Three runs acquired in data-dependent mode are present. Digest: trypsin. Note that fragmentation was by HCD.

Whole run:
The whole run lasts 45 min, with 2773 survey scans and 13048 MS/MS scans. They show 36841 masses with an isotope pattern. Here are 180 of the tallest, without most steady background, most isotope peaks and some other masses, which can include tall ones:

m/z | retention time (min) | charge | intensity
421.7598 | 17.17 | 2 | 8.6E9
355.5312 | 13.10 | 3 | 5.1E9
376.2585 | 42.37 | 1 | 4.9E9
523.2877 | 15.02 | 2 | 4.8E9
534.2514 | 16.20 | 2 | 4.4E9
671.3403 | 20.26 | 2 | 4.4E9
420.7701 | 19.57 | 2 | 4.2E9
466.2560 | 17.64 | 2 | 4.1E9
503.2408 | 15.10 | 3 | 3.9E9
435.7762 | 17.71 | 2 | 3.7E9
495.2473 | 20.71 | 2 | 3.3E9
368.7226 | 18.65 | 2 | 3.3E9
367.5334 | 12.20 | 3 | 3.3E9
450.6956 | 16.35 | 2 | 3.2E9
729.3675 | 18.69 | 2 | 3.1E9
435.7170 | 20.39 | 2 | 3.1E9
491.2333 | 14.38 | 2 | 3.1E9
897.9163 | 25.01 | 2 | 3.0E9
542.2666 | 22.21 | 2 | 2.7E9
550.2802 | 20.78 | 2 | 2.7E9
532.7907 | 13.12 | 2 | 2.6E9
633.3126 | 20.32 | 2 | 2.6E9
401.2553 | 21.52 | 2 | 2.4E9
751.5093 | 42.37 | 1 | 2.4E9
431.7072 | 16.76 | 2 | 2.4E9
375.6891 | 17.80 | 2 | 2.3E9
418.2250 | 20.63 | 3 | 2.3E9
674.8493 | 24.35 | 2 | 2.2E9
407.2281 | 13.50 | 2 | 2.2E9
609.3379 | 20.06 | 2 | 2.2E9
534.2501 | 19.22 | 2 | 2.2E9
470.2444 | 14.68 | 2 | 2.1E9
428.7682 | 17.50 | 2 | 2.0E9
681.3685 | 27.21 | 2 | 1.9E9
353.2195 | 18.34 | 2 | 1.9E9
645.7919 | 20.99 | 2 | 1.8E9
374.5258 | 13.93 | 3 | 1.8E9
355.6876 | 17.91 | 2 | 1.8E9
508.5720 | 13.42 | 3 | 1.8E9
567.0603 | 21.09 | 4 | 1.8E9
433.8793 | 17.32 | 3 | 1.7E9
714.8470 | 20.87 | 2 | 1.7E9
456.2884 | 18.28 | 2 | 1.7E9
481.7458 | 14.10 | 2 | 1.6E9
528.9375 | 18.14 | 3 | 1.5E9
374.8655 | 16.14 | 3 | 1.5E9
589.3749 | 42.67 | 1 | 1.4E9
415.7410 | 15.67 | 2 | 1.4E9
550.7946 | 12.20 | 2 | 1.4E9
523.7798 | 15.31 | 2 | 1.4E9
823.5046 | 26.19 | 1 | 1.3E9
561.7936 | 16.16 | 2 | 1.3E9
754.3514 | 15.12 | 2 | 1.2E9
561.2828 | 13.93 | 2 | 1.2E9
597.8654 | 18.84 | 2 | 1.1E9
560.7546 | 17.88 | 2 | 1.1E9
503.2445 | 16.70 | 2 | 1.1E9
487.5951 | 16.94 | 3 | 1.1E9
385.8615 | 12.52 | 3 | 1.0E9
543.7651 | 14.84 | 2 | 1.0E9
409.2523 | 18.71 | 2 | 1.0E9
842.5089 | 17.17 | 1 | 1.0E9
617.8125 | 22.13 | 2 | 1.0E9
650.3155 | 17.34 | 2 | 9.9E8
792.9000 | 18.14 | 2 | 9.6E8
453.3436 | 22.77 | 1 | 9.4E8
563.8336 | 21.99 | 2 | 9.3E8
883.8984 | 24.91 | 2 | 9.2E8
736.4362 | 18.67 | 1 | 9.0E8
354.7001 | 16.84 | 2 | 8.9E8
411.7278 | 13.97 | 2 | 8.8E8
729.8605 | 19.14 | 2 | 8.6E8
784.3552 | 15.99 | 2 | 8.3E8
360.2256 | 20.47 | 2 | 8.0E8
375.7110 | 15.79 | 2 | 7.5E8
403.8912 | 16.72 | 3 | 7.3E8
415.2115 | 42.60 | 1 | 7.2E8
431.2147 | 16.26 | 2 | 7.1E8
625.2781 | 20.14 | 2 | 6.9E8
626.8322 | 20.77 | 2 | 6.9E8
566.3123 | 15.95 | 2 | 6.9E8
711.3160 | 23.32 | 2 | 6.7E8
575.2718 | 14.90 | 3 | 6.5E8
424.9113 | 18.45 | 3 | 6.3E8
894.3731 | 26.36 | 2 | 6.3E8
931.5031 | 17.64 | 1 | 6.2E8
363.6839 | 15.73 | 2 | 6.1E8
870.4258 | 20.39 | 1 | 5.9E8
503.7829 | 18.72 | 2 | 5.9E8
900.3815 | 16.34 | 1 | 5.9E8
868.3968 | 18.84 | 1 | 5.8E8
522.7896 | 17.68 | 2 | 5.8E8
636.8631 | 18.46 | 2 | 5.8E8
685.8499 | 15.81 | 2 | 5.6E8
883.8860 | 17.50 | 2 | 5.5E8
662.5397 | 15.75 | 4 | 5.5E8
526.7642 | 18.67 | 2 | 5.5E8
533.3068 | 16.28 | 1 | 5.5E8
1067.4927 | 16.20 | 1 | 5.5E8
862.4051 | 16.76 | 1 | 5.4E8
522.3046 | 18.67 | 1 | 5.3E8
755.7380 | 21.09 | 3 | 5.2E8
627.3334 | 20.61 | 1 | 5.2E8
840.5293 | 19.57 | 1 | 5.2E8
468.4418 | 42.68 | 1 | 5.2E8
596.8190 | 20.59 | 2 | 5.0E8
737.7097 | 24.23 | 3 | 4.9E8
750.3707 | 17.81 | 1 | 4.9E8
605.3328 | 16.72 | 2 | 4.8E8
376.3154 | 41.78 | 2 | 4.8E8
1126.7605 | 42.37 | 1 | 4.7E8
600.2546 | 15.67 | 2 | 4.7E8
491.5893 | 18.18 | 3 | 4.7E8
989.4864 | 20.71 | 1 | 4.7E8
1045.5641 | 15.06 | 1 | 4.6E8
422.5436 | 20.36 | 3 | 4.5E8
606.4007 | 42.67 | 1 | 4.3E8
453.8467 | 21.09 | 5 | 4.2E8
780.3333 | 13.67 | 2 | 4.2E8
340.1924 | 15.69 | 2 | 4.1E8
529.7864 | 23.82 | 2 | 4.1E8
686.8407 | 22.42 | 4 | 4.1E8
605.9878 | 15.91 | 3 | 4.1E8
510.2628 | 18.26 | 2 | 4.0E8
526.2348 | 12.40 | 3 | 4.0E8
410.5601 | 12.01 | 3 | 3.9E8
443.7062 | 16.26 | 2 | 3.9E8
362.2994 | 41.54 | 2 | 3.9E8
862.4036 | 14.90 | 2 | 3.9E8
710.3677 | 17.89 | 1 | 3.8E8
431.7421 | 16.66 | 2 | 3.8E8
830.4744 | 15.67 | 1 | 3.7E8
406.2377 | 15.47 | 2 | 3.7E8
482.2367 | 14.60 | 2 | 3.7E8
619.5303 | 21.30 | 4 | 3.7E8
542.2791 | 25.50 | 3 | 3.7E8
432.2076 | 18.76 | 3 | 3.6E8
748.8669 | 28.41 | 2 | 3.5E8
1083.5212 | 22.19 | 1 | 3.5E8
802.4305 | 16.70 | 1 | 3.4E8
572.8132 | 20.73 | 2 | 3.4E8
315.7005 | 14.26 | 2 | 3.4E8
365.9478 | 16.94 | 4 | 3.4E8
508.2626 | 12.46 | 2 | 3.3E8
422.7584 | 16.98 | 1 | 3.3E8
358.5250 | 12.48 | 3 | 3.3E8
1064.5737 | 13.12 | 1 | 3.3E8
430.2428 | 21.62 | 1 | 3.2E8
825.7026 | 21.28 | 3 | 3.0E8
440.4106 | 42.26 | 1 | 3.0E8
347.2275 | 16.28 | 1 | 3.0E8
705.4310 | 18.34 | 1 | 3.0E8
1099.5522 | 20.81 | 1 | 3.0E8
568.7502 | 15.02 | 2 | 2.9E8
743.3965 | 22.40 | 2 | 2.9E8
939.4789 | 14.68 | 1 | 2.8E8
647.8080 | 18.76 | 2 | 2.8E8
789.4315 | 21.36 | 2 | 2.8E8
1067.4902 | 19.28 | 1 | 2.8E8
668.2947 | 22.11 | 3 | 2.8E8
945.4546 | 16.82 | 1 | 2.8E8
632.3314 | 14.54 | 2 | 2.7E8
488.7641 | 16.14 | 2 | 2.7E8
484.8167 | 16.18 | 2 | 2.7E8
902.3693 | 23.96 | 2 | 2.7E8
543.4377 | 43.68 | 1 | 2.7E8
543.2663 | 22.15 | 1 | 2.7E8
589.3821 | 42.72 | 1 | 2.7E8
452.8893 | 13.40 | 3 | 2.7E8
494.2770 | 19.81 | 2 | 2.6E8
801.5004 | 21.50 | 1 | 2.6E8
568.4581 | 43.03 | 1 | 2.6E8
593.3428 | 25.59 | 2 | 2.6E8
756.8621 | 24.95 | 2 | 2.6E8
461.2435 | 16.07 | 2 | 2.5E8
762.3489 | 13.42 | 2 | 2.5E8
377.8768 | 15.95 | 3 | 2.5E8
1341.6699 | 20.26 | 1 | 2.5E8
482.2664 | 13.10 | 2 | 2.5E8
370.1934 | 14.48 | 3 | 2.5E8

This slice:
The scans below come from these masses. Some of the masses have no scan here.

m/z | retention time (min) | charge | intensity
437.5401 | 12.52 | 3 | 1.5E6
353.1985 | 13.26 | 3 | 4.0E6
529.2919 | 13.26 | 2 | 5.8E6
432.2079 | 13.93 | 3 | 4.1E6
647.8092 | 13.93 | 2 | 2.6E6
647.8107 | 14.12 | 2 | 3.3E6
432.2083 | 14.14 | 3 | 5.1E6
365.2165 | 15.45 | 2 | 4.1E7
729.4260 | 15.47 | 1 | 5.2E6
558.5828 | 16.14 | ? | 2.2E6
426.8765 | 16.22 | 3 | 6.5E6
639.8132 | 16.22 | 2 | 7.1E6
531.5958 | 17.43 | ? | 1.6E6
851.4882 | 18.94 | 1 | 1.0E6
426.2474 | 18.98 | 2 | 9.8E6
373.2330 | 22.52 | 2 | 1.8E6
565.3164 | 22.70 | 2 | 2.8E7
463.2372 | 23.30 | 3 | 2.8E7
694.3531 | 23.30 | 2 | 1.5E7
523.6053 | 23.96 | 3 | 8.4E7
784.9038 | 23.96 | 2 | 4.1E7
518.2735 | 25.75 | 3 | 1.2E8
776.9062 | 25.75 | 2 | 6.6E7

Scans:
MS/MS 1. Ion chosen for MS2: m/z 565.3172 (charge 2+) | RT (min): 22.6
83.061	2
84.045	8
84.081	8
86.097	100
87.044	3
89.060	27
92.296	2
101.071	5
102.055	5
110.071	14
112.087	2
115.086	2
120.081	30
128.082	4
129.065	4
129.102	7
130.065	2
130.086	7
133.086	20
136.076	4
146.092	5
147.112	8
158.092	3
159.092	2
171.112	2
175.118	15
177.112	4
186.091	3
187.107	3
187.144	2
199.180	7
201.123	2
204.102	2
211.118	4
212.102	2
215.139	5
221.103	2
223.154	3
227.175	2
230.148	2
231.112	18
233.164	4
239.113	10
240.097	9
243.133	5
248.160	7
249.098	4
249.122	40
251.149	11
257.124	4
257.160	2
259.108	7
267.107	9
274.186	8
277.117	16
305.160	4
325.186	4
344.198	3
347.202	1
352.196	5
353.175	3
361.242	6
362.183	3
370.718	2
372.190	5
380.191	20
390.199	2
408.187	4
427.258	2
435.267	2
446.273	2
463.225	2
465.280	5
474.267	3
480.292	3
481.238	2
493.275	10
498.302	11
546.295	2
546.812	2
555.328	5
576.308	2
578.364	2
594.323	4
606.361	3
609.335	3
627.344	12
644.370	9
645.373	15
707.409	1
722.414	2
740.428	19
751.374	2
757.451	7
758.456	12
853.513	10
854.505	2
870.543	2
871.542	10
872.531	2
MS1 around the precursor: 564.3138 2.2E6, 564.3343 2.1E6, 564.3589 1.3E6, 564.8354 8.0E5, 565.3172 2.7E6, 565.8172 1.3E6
Annotation:
| m/z | ion |
|---|---|
| 147.112 | y1 |
| 248.160 | y2 |
| 361.242 | y3 |
| 498.302 | y4 |
| 627.344 | y5 |
| 740.428 | y6 |
| 370.718 | y6^2 |
| 853.513 | y7 |
| 427.258 | y7^2 |
| 277.117 | b2 |
| 390.199 | b3 |
| 129.102 | y1-H2O |
| 130.086 | y1-NH3 |
| 230.148 | y2-H2O |
| 480.292 | y4-H2O |
| 609.335 | y5-H2O |
| 722.414 | y6-H2O |
| 259.108 | b2-H2O |
| 372.190 | b3-H2O |
| 751.374 | b6-H2O |
| 102.055 | a1 |
| 249.122 | a2 |
| 187.144 | int(LT-CO) |
| 199.180 | int(IL-CO) |
| 215.139 | int(LT) |
| 223.154 | int(HL-CO) |
| 227.175 | int(IL) |
| 239.113 | int(EH-CO) |
| 243.133 | int(LE) |
| 249.098 | int(EH-H2O) |
| 251.149 | int(HL) |
| 267.107 | int(EH) |
| 352.196 | int(HLT) |
| 362.183 | int(LEH-H2O) |
| 380.191 | int(LEH) |
| 481.238 | int(EHLT) |
| 493.275 | int(ILEH) |
| 84.045 | imm E-H2O |
| 84.081 | imm K-NH3 |
| 86.097 | imm L/I |
| 110.071 | imm H |
| 120.081 | imm F |
Leading candidate: EFILEHLTK [0.50]; alternatively EFIIEHLTK [0.50]
Mass alone cannot separate the I and L versions.
Apparently also in the isolation window: QQIIGLAEVR/2 at m/z 563.83, with y1 175.118, b2 257.124, y2 274.186, y4 474.267, y6 644.370, y7 757.451, y8 870.543

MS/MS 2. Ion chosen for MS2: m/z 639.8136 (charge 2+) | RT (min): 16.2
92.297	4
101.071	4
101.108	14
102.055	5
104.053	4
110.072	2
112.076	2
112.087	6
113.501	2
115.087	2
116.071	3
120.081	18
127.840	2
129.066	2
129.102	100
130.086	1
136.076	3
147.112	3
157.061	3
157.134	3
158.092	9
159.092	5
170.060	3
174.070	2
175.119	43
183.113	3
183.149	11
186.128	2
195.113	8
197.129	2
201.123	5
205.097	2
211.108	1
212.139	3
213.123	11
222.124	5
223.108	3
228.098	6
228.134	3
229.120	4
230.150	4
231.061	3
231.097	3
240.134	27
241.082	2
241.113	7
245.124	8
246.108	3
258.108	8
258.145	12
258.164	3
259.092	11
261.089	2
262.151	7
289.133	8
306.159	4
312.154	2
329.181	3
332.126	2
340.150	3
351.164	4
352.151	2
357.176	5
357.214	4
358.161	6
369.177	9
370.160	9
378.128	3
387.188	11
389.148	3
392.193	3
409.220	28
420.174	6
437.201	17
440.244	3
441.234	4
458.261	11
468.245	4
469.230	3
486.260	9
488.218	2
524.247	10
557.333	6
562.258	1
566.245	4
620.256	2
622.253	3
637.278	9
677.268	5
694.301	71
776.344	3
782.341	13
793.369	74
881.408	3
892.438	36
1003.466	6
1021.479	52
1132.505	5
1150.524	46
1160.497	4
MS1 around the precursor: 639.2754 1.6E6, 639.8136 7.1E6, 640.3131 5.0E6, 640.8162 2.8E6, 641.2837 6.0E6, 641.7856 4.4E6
Annotation:
| m/z | ion |
|---|---|
| 175.119 | y1 |
| 306.159 | y2 |
| 437.201 | y3 |
| 566.245 | y4 |
| 637.278 | y5 |
| 694.301 | y6 |
| 793.369 | y7 |
| 892.438 | y8 |
| 1021.479 | y9 |
| 1150.524 | y10 |
| 258.145 | b2 |
| 387.188 | b3 |
| 486.260 | b4 |
| 158.092 | y1-NH3 |
| 289.133 | y2-NH3 |
| 420.174 | y3-NH3 |
| 620.256 | y5-NH3 |
| 677.268 | y6-NH3 |
| 776.344 | y7-NH3 |
| 1003.466 | y9-H2O |
| 1132.505 | y10-H2O |
| 240.134 | b2-H2O |
| 369.177 | b3-H2O |
| 370.160 | b3-NH3 |
| 468.245 | b4-H2O |
| 469.230 | b4-NH3 |
| 101.108 | a1 |
| 230.150 | a2 |
| 458.261 | a4 |
| 101.071 | int(GA-CO) |
| 129.066 | int(GA) |
| 201.123 | int(EV-CO) |
| 211.108 | int(EV-H2O) |
| 228.134 | int(VGA) |
| 229.120 | int(EV) |
| 231.097 | int(EE-CO) |
| 241.082 | int(EE-H2O) |
| 258.108 | int(GAE) |
| 259.092 | int(EE) |
| 261.089 | int(EM) |
| 332.126 | int(AEM) |
| 340.150 | int(EEV-H2O) |
| 357.176 | int(VGAE) |
| 358.161 | int(EEV) |
| 389.148 | int(GAEM) |
| 102.055 | imm E |
| 104.053 | imm M |
| 112.087 | imm R-NH3 |
Leading candidate: KEEVVGAEMMR [0.99]

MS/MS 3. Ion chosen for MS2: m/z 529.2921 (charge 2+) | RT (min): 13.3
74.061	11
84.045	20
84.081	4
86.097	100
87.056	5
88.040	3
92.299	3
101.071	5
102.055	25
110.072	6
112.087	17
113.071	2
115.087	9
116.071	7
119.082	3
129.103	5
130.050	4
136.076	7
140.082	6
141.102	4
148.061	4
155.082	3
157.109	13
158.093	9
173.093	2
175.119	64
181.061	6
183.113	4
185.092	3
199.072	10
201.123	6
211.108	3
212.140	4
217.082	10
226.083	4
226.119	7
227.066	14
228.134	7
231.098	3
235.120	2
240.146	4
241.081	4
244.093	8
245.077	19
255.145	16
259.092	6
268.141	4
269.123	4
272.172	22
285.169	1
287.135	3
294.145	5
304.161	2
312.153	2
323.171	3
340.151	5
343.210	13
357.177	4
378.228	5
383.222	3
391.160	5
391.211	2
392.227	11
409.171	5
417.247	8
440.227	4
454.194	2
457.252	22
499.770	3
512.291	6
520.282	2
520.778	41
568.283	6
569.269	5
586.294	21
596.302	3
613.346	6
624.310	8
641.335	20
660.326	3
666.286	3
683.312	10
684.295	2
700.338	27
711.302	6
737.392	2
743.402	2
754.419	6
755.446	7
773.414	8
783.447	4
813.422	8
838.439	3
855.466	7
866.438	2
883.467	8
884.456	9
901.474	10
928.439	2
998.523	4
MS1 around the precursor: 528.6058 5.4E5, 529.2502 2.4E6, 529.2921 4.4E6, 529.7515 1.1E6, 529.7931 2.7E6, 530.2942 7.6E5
Annotation:
| m/z | ion |
|---|---|
| 175.119 | y1 |
| 304.161 | y2 |
| 417.247 | y3 |
| 660.326 | y5 |
| 773.414 | y6 |
| 901.474 | y7 |
| 285.169 | b2 |
| 512.291 | b4 |
| 641.335 | b5 |
| 754.419 | b6 |
| 883.467 | b7 |
| 157.109 | y1-H2O |
| 158.093 | y1-NH3 |
| 287.135 | y2-NH3 |
| 884.456 | y7-NH3 |
| 268.141 | b2-NH3 |
| 624.310 | b5-NH3 |
| 737.392 | b6-NH3 |
| 866.438 | b7-NH3 |
| 855.466 | a7 |
| 520.282 | precursor-H2O^2 |
| 520.778 | precursor-NH3^2 |
| 357.177 | int(LNE) |
| 84.045 | imm E-H2O |
| 86.097 | imm L/I |
| 87.056 | imm N |
| 101.071 | imm Q |
| 102.055 | imm E |
| 112.087 | imm R-NH3 |
Leading candidate: RQLNEIER [0.99]

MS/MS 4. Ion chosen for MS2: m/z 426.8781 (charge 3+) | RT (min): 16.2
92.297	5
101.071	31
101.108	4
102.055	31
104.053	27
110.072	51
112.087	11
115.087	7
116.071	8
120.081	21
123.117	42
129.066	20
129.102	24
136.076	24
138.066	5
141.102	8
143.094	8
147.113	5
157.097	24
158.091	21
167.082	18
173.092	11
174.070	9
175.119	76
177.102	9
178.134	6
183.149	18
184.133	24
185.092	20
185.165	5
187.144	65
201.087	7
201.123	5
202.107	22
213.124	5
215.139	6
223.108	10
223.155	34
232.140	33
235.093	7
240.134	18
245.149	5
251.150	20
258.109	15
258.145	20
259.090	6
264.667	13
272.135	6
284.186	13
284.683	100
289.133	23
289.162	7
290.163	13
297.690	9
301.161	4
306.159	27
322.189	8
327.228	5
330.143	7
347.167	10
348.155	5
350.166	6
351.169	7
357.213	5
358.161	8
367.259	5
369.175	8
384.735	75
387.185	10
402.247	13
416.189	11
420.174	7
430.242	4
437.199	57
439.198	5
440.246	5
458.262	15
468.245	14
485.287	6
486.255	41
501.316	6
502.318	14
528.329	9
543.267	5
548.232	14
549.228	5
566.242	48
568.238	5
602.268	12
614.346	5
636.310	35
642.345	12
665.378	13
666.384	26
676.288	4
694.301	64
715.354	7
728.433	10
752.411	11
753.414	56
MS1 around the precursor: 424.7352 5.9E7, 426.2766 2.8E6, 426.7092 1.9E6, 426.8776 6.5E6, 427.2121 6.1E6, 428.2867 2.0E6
The same neutral mass as scan 2, at another charge and at about the same time. Shared peaks include that scan's b2, b3, b4, y1, y2, y3, y4 and y6.
Annotation:
| m/z | ion |
|---|---|
| 175.119 | y1 |
| 306.159 | y2 |
| 437.199 | y3 |
| 566.242 | y4 |
| 694.301 | y6 |
| 258.145 | b2 |
| 387.185 | b3 |
| 486.255 | b4 |
| 642.345 | b6 |
| 158.091 | y1-NH3 |
| 289.133 | y2-NH3 |
| 420.174 | y3-NH3 |
| 548.232 | y4-H2O |
| 676.288 | y6-H2O |
| 240.134 | b2-H2O |
| 369.175 | b3-H2O |
| 185.092 | b3-H2O^2 |
| 468.245 | b4-H2O |
| 101.108 | a1 |
| 458.262 | a4 |
| 614.346 | a6 |
| 258.109 | int(GAE) |
| 358.161 | int(EEV) |
| 102.055 | imm E |
| 104.053 | imm M |
| 112.087 | imm R-NH3 |
Leading candidate: KEEVVGAEMMR [0.99]

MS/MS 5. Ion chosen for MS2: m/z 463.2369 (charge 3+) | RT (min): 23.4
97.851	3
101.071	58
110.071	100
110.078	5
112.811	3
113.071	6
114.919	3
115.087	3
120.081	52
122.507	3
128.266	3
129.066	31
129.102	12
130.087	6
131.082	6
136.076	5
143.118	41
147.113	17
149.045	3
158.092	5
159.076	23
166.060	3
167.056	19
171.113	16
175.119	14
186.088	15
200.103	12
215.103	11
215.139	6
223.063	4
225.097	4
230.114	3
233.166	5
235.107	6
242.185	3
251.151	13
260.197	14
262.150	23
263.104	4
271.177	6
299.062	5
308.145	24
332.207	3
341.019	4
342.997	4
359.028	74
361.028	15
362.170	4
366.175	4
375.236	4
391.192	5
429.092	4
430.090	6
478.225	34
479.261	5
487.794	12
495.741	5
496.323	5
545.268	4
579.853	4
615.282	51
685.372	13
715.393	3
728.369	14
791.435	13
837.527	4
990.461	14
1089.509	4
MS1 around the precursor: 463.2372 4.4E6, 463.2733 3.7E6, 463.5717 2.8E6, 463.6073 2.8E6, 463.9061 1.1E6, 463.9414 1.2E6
Annotation:
| m/z | ion |
|---|---|
| 175.119 | y1 |
| 262.150 | y2 |
| 391.192 | y3 |
| 478.225 | y4 |
| 615.282 | y5 |
| 308.145 | y5^2 |
| 728.369 | y6 |
| 990.461 | y8 |
| 545.268 | y9^2 |
| 129.066 | b2 |
| 186.088 | b3 |
| 101.071 | a2 |
| 158.092 | a3 |
| 143.118 | int(GL-CO) |
| 171.113 | int(GL) |
| 215.103 | int(VD) |
| 225.097 | int(HS) |
| 235.107 | int(DF-CO) |
| 251.151 | int(IH) |
| 263.104 | int(DF) |
| 362.170 | int(VDF) |
| 110.071 | imm H |
| 120.081 | imm F |
Leading candidate: GAGLVDFIHSESR [0.99]

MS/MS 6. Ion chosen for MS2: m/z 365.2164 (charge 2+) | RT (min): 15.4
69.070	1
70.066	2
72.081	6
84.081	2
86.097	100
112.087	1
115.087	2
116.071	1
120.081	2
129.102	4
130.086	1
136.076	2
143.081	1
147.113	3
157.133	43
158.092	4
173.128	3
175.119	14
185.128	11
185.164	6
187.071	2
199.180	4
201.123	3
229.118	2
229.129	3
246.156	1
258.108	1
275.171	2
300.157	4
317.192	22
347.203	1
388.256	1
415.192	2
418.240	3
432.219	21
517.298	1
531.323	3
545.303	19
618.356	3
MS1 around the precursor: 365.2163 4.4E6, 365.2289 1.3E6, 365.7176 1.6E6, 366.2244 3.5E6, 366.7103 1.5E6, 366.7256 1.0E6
Annotation:
| m/z | ion |
|---|---|
| 175.119 | y1 |
| 246.156 | y2 |
| 317.192 | y3 |
| 432.219 | y4 |
| 545.303 | y5 |
| 185.128 | b2 |
| 158.092 | y1-NH3 |
| 229.129 | y2-NH3 |
| 415.192 | y4-NH3 |
| 157.133 | a2 |
| 115.087 | int(AA-CO) |
| 143.081 | int(AA) |
| 187.071 | int(DA) |
| 201.123 | int(ID-CO) |
| 229.118 | int(ID) |
| 258.108 | int(DAA) |
| 300.157 | int(IDA) |
| 86.097 | imm L/I |
| 112.087 | imm R-NH3 |
Leading candidate: ALIDAAR [0.99]

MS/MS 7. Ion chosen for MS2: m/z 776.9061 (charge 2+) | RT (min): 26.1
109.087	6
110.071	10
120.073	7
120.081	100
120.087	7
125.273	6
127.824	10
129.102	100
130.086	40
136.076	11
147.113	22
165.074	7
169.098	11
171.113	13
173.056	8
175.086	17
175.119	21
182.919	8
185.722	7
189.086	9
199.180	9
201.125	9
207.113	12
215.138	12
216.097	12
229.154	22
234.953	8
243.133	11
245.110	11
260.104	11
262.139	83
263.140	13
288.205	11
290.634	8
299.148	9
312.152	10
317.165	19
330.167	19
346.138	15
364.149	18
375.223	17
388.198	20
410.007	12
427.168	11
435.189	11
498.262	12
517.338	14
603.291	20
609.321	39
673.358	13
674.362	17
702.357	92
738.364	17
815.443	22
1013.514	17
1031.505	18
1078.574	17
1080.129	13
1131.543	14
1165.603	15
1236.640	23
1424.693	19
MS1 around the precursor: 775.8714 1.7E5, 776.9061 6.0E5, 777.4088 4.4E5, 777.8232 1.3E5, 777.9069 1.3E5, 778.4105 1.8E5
Annotation:
| m/z | ion |
|---|---|
| 147.113 | y1 |
| 262.139 | y2 |
| 375.223 | y3 |
| 609.321 | y5 |
| 738.364 | y6 |
| 1078.574 | y10 |
| 1165.603 | y11 |
| 1236.640 | y12 |
| 1424.693 | y14 |
| 317.165 | b3 |
| 388.198 | b4 |
| 603.291 | b7 |
| 702.357 | b8 |
| 815.443 | b9 |
| 1031.505 | b11 |
| 129.102 | y1-H2O |
| 130.086 | y1-NH3 |
| 245.110 | y2-NH3 |
| 169.098 | b2-NH3 |
| 299.148 | b3-H2O |
| 1013.514 | b11-H2O |
| 674.362 | a8 |
| 171.113 | int(AV) |
| 215.138 | int(IE-CO) |
| 216.097 | int(ASG) |
| 243.133 | int(IE) |
| 260.104 | int(GMA) |
| 312.152 | int(IES-H2O) |
| 330.167 | int(IES) |
| 346.138 | int(ESF-H2O) |
| 364.149 | int(ESF) |
| 120.081 | imm F |
Leading candidate: KGMASGAVIESFLDK [0.99]

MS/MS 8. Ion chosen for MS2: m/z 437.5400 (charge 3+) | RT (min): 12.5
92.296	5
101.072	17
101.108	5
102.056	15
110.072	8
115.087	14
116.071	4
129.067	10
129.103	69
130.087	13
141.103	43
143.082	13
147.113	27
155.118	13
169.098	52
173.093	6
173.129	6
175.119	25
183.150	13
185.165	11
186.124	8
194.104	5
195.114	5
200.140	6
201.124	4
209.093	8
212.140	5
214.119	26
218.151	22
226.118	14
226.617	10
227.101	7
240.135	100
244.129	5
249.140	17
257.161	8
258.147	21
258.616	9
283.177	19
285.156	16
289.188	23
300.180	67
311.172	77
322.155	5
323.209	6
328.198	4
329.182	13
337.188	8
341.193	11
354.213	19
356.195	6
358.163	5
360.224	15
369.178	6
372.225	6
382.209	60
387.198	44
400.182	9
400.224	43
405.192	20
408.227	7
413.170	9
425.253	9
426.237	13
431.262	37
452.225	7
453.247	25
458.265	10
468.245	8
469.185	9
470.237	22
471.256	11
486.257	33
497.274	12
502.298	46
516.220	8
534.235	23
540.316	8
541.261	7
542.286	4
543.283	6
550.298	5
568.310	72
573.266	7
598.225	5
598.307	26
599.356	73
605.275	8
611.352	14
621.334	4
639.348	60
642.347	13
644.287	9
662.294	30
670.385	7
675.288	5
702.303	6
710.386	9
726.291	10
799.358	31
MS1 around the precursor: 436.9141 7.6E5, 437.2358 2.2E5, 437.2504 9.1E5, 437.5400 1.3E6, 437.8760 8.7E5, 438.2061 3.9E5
Against scan 2, the neutral mass is about 31.99 Da heavier. Recurring here: scan 2's b2, b4 and y1. Shifted by that mass: that scan's y6 to 726.291.
Annotation:
| m/z | ion |
|---|---|
| 175.119 | y1 |
| 322.155 | y2 |
| 726.291 | y6 |
| 258.147 | b2 |
| 486.257 | b4 |
| 642.347 | b6 |
| 405.192 | y3-CH4SO |
| 534.235 | y4-CH4SO |
| 605.275 | y5-CH4SO |
| 662.294 | y6-CH4SO |
| 240.135 | b2-H2O |
| 369.178 | b3-H2O |
| 468.245 | b4-H2O |
| 101.108 | a1 |
| 458.265 | a4 |
| 102.056 | imm E |
Leading candidate: KEEVVGAEM(+15.99)M(+15.99)R [0.90]

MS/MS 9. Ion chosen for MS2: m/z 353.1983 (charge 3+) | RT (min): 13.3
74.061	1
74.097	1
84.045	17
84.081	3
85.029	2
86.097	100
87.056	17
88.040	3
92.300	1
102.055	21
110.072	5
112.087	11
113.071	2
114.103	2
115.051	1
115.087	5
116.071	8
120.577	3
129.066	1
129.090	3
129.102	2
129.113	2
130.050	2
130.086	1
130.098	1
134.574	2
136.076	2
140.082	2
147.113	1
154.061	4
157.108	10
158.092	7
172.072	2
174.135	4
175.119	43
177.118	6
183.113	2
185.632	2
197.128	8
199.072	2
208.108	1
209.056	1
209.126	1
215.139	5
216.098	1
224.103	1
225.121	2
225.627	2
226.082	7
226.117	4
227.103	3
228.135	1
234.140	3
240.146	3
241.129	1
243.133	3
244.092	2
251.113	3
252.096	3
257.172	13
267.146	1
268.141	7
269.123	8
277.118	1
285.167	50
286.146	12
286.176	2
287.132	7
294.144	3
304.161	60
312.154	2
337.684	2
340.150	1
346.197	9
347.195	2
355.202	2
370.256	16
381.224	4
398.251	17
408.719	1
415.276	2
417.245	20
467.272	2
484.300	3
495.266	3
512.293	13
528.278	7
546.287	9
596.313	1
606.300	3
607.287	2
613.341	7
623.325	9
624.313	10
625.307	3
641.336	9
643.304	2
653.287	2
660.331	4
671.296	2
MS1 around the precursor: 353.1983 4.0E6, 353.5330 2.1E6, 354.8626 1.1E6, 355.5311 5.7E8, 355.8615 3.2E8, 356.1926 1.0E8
The same neutral mass as scan 3, in a different charge state and at about the same time. Recurring here: scan 3's b2, b4, b5, y1, y2, y3 and y5.
Annotation:
| m/z | ion |
|---|---|
| 175.119 | y1 |
| 304.161 | y2 |
| 417.245 | y3 |
| 209.126 | y3^2 |
| 546.287 | y4 |
| 660.331 | y5 |
| 285.167 | b2 |
| 398.251 | b3 |
| 512.293 | b4 |
| 641.336 | b5 |
| 157.108 | y1-H2O |
| 158.092 | y1-NH3 |
| 287.132 | y2-NH3 |
| 528.278 | y4-H2O |
| 643.304 | y5-NH3 |
| 268.141 | b2-NH3 |
| 134.574 | b2-NH3^2 |
| 381.224 | b3-NH3 |
| 495.266 | b4-NH3 |
| 623.325 | b5-H2O |
| 624.313 | b5-NH3 |
| 129.113 | a1 |
| 257.172 | a2 |
| 370.256 | a3 |
| 484.300 | a4 |
| 613.341 | a5 |
| 347.195 | precursor-H2O^3 |
| 215.139 | int(EI-CO) |
| 216.098 | int(NE-CO) |
| 225.121 | int(EI-H2O) |
| 226.082 | int(NE-H2O) |
| 228.135 | int(LN) |
| 243.133 | int(EI) |
| 244.092 | int(NE) |
| 84.045 | imm E-H2O |
| 86.097 | imm L/I |
| 87.056 | imm N |
| 102.055 | imm E |
| 112.087 | imm R-NH3 |
Leading candidate: RQLNEIER [0.99]

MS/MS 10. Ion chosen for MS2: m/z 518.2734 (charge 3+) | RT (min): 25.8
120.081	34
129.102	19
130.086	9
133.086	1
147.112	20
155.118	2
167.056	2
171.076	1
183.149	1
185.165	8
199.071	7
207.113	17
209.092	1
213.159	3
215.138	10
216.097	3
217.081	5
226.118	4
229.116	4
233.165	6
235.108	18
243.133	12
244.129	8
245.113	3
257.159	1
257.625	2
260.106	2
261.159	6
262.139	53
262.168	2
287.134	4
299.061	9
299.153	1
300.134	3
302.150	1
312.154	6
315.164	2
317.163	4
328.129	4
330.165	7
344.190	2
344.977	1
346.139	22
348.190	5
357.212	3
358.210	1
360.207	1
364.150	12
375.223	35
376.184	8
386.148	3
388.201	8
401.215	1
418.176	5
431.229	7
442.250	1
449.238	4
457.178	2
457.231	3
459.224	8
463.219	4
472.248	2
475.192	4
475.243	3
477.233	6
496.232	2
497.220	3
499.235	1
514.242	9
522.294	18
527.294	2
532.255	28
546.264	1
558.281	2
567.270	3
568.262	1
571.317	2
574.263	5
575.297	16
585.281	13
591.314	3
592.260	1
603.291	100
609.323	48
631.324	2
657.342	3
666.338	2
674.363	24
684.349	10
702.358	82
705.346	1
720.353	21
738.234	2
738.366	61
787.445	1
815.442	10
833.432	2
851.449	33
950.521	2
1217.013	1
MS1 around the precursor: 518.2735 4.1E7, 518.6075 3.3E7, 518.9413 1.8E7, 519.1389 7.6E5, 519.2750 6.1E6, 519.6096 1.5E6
Same neutral mass as scan 7, in a different charge state and at about the same time. Recurring here: scan 7's b7, b8, b9, y1, y2, y3, y5 and y6.
Annotation:
| m/z | ion |
|---|---|
| 147.112 | y1 |
| 262.139 | y2 |
| 375.223 | y3 |
| 522.294 | y4 |
| 609.323 | y5 |
| 738.366 | y6 |
| 851.449 | y7 |
| 950.521 | y8 |
| 684.349 | y13^2 |
| 317.163 | b3 |
| 388.201 | b4 |
| 532.255 | b6 |
| 603.291 | b7 |
| 302.150 | b7^2 |
| 702.358 | b8 |
| 815.442 | b9 |
| 129.102 | y1-H2O |
| 130.086 | y1-NH3 |
| 244.129 | y2-H2O |
| 245.113 | y2-NH3 |
| 357.212 | y3-H2O |
| 591.314 | y5-H2O |
| 720.353 | y6-H2O |
| 833.432 | y7-H2O |
| 299.153 | b3-H2O |
| 300.134 | b3-NH3 |
| 229.116 | b5-H2O^2 |
| 514.242 | b6-H2O |
| 257.625 | b6-H2O^2 |
| 585.281 | b7-H2O |
| 360.207 | a4 |
| 575.297 | a7 |
| 674.363 | a8 |
| 787.445 | a9 |
| 185.165 | int(VI-CO) |
| 199.071 | int(ES-H2O) |
| 207.113 | int(SF-CO) |
| 213.159 | int(VI) |
| 215.138 | int(IE-CO) |
| 216.097 | int(ASG) |
| 217.081 | int(ES) |
| 233.165 | int(FL-CO) |
| 235.108 | int(SF) |
| 243.133 | int(IE) |
| 260.106 | int(GMA) |
| 261.159 | int(FL) |
| 287.134 | int(ASGA) |
| 312.154 | int(IES-H2O) |
| 315.164 | int(SGAV) |
| 330.165 | int(IES) |
| 346.139 | int(ESF-H2O) |
| 348.190 | int(SFL) |
| 364.150 | int(ESF) |
| 376.184 | int(FLD) |
| 463.219 | int(SFLD) |
| 477.233 | int(IESF) |
| 120.081 | imm F |
Leading candidate: KGMASGAVIESFLDK [0.99]

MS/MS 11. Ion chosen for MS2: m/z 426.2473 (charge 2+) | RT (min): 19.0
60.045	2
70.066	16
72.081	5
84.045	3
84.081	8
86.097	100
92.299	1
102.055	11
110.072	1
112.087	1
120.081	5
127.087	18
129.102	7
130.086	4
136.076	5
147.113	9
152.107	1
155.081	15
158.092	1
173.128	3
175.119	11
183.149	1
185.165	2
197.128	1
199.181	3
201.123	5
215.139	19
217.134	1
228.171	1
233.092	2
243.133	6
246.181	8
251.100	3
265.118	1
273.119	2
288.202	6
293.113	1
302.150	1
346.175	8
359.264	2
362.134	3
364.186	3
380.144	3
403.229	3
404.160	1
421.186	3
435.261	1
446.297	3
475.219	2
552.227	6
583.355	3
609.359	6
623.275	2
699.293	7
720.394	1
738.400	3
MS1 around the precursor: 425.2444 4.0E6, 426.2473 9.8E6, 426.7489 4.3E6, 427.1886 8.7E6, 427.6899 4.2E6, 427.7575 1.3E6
Annotation:
| m/z | ion |
|---|---|
| 147.113 | y1 |
| 246.181 | y2 |
| 359.264 | y3 |
| 446.297 | y4 |
| 609.359 | y5 |
| 738.400 | y6 |
| 243.133 | b2 |
| 129.102 | y1-H2O |
| 130.086 | y1-NH3 |
| 228.171 | y2-H2O |
| 720.394 | y6-H2O |
| 475.219 | b4-H2O |
| 215.139 | a2 |
| 173.128 | int(SL-CO) |
| 201.123 | int(SL) |
| 233.092 | int(YS-H2O) |
| 251.100 | int(YS) |
| 265.118 | int(EY-CO) |
| 293.113 | int(EY) |
| 346.175 | int(YSL-H2O) |
| 362.134 | int(EYS-H2O) |
| 364.186 | int(YSL) |
| 380.144 | int(EYS) |
| 60.045 | imm S |
| 72.081 | imm V |
| 84.045 | imm E-H2O |
| 84.081 | imm K-NH3 |
| 86.097 | imm L/I |
| 102.055 | imm E |
| 136.076 | imm Y |
Leading candidate: LEYSLVK [0.99]
Apparently also in the isolation window: GPFMMDR/2 at m/z 427.19, with b2 155.081, y1 175.119, b3 302.150, y3 421.186, y4 552.227, y5 699.293

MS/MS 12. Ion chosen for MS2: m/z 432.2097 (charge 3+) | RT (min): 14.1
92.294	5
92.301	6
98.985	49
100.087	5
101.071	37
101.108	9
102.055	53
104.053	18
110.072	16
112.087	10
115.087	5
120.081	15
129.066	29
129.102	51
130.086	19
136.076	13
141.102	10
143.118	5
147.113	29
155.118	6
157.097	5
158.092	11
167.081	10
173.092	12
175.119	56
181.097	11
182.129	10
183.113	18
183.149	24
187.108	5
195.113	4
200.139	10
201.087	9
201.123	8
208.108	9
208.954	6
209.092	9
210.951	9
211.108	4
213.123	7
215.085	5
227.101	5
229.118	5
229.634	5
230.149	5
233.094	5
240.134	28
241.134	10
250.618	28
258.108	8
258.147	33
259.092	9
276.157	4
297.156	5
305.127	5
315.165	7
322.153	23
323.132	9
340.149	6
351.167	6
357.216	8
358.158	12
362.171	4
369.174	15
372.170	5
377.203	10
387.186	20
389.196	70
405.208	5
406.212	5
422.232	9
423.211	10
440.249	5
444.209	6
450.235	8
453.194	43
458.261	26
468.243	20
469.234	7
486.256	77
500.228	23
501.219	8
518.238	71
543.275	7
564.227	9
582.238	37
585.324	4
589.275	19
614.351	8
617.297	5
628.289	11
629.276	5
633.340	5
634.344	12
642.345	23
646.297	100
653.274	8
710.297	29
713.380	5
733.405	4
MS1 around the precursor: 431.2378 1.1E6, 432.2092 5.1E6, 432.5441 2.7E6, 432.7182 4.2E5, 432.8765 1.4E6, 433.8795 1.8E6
Against scan 8, the neutral mass is about 15.99 Da lighter. The peaks in common include that scan's b2, b4, b6, y1 and y2. Moved by the same mass: scan 8's y6 to 710.297.
Annotation:
| m/z | ion |
|---|---|
| 175.119 | y1 |
| 322.153 | y2 |
| 453.194 | y3 |
| 227.101 | y3^2 |
| 582.238 | y4 |
| 653.274 | y5 |
| 710.297 | y6 |
| 258.147 | b2 |
| 387.186 | b3 |
| 486.256 | b4 |
| 585.324 | b5 |
| 642.345 | b6 |
| 713.380 | b7 |
| 158.092 | y1-NH3 |
| 305.127 | y2-NH3 |
| 389.196 | y3-CH4SO |
| 518.238 | y4-CH4SO |
| 564.227 | y4-H2O |
| 589.275 | y5-CH4SO |
| 646.297 | y6-CH4SO |
| 240.134 | b2-H2O |
| 369.174 | b3-H2O |
| 468.243 | b4-H2O |
| 469.234 | b4-NH3 |
| 101.108 | a1 |
| 230.149 | a2 |
| 458.261 | a4 |
| 614.351 | a6 |
| 258.108 | int(GAE) |
| 340.149 | int(EEV-H2O) |
| 358.158 | int(EEV) |
| 102.055 | imm E |
| 104.053 | imm M |
| 112.087 | imm R-NH3 |
Leading candidate: KEEVVGAEMM(+15.99)R [0.98]

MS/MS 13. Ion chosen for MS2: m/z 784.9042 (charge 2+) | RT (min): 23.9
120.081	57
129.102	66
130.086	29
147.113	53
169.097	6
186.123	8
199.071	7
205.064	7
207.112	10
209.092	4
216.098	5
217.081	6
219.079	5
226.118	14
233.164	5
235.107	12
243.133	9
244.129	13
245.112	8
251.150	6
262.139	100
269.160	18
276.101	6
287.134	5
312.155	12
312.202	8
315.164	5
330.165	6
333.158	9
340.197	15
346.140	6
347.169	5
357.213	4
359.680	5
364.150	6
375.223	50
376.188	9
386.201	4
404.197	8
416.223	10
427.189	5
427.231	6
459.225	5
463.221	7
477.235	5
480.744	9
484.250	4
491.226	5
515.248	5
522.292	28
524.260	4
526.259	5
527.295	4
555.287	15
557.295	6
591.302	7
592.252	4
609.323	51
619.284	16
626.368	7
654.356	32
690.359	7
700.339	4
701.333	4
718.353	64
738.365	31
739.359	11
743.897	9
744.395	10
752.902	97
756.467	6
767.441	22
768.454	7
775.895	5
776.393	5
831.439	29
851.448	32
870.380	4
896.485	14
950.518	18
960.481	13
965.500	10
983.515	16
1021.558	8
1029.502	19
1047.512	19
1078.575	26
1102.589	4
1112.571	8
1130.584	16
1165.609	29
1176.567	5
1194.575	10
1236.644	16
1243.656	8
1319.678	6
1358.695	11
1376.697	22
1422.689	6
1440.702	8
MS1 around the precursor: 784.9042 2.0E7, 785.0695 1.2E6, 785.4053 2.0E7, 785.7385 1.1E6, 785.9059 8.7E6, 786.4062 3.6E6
Compared with scan 10, the neutral mass is about 16.00 Da heavier. Shared peaks include that scan's y1, y2, y3, y4, y5, y6, y7 and y8. Shifted by that mass: scan 10's b3 to 333.158, b4 to 404.197, b7 to 619.284, b8 to 718.353, b9 to 831.439.
Annotation:
| m/z | ion |
|---|---|
| 147.113 | y1 |
| 262.139 | y2 |
| 375.223 | y3 |
| 522.292 | y4 |
| 609.323 | y5 |
| 738.365 | y6 |
| 851.448 | y7 |
| 950.518 | y8 |
| 1021.558 | y9 |
| 1078.575 | y10 |
| 1165.609 | y11 |
| 1236.644 | y12 |
| 1440.702 | y14 |
| 186.123 | b2 |
| 333.158 | b3 |
| 404.197 | b4 |
| 491.226 | b5 |
| 619.284 | b7 |
| 718.353 | b8 |
| 359.680 | b8^2 |
| 831.439 | b9 |
| 416.223 | b9^2 |
| 960.481 | b10 |
| 480.744 | b10^2 |
| 1047.512 | b11 |
| 524.260 | b11^2 |
| 1194.575 | b12 |
| 1422.689 | b14 |
| 129.102 | y1-H2O |
| 130.086 | y1-NH3 |
| 244.129 | y2-H2O |
| 245.112 | y2-NH3 |
| 357.213 | y3-H2O |
| 1319.678 | y13-CH4SO |
| 1376.697 | y14-CH4SO |
| 169.097 | b2-NH3 |
| 269.160 | b3-CH4SO |
| 340.197 | b4-CH4SO |
| 427.231 | b5-CH4SO |
| 484.250 | b6-CH4SO |
| 555.287 | b7-CH4SO |
| 654.356 | b8-CH4SO |
| 700.339 | b8-H2O |
| 701.333 | b8-NH3 |
| 767.441 | b9-CH4SO |
| 896.485 | b10-CH4SO |
| 983.515 | b11-CH4SO |
| 1029.502 | b11-H2O |
| 1130.584 | b12-CH4SO |
| 1176.567 | b12-H2O |
| 1358.695 | b14-CH4SO |
| 690.359 | a8 |
| 752.902 | precursor-CH4SO^2 |
| 775.895 | precursor-H2O^2 |
| 776.393 | precursor-NH3^2 |
| 199.071 | int(ES-H2O) |
| 205.064 | int(GM(+15.99)) |
| 207.112 | int(SF-CO) |
| 216.098 | int(ASG) |
| 217.081 | int(ES) |
| 219.079 | int(M(+15.99)A) |
| 235.107 | int(SF) |
| 243.133 | int(IE) |
| 276.101 | int(GM(+15.99)A) |
| 287.134 | int(ASGA) |
| 312.155 | int(IES-H2O) |
| 315.164 | int(SGAV) |
| 330.165 | int(IES) |
| 346.140 | int(ESF-H2O) |
| 364.150 | int(ESF) |
| 376.188 | int(FLD) |
| 463.221 | int(SFLD) |
| 477.235 | int(IESF) |
| 120.081 | imm F |
Leading candidate: KGM(+15.99)ASGAVIESFLDK [0.99]

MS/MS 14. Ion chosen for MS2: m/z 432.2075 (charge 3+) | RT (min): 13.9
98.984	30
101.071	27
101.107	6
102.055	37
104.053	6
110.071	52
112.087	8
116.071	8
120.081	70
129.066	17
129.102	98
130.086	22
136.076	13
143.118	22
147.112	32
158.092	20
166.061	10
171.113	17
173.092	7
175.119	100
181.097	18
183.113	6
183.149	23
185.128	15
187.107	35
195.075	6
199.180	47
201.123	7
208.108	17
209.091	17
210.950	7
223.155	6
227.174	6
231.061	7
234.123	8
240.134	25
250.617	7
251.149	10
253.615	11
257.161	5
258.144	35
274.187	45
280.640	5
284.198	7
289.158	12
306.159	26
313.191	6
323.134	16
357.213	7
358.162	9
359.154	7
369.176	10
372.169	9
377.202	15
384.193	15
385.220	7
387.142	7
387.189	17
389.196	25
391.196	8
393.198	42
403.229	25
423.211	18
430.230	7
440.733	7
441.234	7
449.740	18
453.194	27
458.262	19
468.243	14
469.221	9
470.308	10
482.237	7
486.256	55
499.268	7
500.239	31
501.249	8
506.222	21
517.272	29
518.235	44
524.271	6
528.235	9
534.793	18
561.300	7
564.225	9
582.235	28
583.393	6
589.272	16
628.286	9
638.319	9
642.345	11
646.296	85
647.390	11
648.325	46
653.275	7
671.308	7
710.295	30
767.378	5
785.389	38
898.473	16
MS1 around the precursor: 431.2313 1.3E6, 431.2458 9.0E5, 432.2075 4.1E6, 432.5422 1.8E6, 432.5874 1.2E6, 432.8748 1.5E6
The same precursor as scan 12 and at about the same time. A modification may sit on another residue here, which would move the fragments between the two sites. The peaks in common include scan 12's b3, b4, b6, y1, y3, y4, y5 and y6.
Annotation:
| m/z | ion |
|---|---|
| 175.119 | y1 |
| 306.159 | y2 |
| 453.194 | y3 |
| 582.235 | y4 |
| 653.275 | y5 |
| 710.295 | y6 |
| 258.144 | b2 |
| 387.189 | b3 |
| 486.256 | b4 |
| 642.345 | b6 |
| 158.092 | y1-NH3 |
| 389.196 | y3-CH4SO |
| 518.235 | y4-CH4SO |
| 564.225 | y4-H2O |
| 589.272 | y5-CH4SO |
| 646.296 | y6-CH4SO |
| 240.134 | b2-H2O |
| 369.176 | b3-H2O |
| 468.243 | b4-H2O |
| 101.107 | a1 |
| 458.262 | a4 |
| 358.162 | int(EEV) |
| 102.055 | imm E |
| 104.053 | imm M |
| 112.087 | imm R-NH3 |
Leading candidate: KEEVVGAEM(+15.99)MR [0.90]; alternatively KEEVVGAEMM(+15.99)R [0.10]
Localization is not certain.

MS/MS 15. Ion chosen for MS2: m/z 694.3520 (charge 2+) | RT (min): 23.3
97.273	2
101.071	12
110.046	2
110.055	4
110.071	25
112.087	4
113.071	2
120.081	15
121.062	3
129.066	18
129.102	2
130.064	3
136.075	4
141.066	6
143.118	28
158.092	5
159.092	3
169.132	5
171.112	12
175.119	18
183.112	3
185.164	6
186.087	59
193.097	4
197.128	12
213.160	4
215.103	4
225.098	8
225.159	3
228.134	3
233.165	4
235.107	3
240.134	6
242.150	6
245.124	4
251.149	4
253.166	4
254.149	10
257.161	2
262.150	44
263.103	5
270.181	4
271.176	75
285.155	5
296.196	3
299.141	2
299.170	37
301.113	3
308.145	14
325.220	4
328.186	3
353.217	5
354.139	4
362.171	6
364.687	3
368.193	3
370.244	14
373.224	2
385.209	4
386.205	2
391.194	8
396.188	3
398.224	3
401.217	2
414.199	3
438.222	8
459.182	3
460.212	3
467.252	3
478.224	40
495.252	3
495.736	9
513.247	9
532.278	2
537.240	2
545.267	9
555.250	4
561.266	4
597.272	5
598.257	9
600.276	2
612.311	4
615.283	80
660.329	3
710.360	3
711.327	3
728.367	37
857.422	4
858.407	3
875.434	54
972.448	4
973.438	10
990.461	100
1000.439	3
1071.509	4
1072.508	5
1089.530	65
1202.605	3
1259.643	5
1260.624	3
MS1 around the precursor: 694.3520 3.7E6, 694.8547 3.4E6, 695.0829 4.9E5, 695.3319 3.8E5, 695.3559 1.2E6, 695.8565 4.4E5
Same neutral mass as scan 5, at another charge and at about the same time. The peaks in common include scan 5's y1, y2, y3, y4, y5, y6, y8 and y9^2.
Annotation:
| m/z | ion |
|---|---|
| 175.119 | y1 |
| 262.150 | y2 |
| 391.194 | y3 |
| 478.224 | y4 |
| 615.283 | y5 |
| 728.367 | y6 |
| 364.687 | y6^2 |
| 875.434 | y7 |
| 438.222 | y7^2 |
| 990.461 | y8 |
| 495.736 | y8^2 |
| 1089.530 | y9 |
| 545.267 | y9^2 |
| 1202.605 | y10 |
| 1259.643 | y11 |
| 129.066 | b2 |
| 186.087 | b3 |
| 299.170 | b4 |
| 660.329 | b7 |
| 245.124 | y2-NH3 |
| 460.212 | y4-H2O |
| 597.272 | y5-H2O |
| 598.257 | y5-NH3 |
| 710.360 | y6-H2O |
| 857.422 | y7-H2O |
| 858.407 | y7-NH3 |
| 972.448 | y8-H2O |
| 973.438 | y8-NH3 |
| 1071.509 | y9-H2O |
| 1072.508 | y9-NH3 |
| 495.252 | b6-H2O |
| 101.071 | a2 |
| 158.092 | a3 |
| 271.176 | a4 |
| 143.118 | int(GL-CO) |
| 171.112 | int(GL) |
| 185.164 | int(LV-CO) |
| 213.160 | int(LV) |
| 215.103 | int(VD) |
| 225.098 | int(HS) |
| 235.107 | int(DF-CO) |
| 242.150 | int(AGL) |
| 251.149 | int(IH) |
| 263.103 | int(DF) |
| 270.181 | int(GLV) |
| 328.186 | int(LVD) |
| 354.139 | int(HSE) |
| 362.171 | int(VDF) |
| 385.209 | int(GLVD) |
| 513.247 | int(DFIH) |
| 110.071 | imm H |
| 112.087 | imm R-NH3 |
| 120.081 | imm F |
Leading candidate: GAGLVDFIHSESR [0.99]

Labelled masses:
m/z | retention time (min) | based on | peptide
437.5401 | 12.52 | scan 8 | KEEVVGAEM(+15.99)M(+15.99)R
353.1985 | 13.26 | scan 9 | RQLNEIER
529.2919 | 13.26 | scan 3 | RQLNEIER
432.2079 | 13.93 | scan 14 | KEEVVGAEM(+15.99)MR (site uncertain)
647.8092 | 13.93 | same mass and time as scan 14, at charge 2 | KEEVVGAEM(+15.99)MR (site uncertain)
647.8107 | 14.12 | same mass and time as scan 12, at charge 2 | KEEVVGAEMM(+15.99)R
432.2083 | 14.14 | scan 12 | KEEVVGAEMM(+15.99)R
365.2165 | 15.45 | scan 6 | ALIDAAR
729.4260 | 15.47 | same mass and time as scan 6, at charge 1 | ALIDAAR
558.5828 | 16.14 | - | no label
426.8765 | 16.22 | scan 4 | KEEVVGAEMMR
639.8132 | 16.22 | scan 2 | KEEVVGAEMMR
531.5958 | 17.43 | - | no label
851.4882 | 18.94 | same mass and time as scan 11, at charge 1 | LEYSLVK
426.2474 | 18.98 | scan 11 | LEYSLVK
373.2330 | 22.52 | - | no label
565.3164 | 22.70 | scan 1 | EFILEHLTK (I or L uncertain)
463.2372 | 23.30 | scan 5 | GAGLVDFIHSESR
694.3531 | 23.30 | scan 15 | GAGLVDFIHSESR
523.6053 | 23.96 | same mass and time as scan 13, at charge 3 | KGM(+15.99)ASGAVIESFLDK
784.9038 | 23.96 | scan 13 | KGM(+15.99)ASGAVIESFLDK
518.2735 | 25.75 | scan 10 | KGMASGAVIESFLDK
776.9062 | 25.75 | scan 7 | KGMASGAVIESFLDK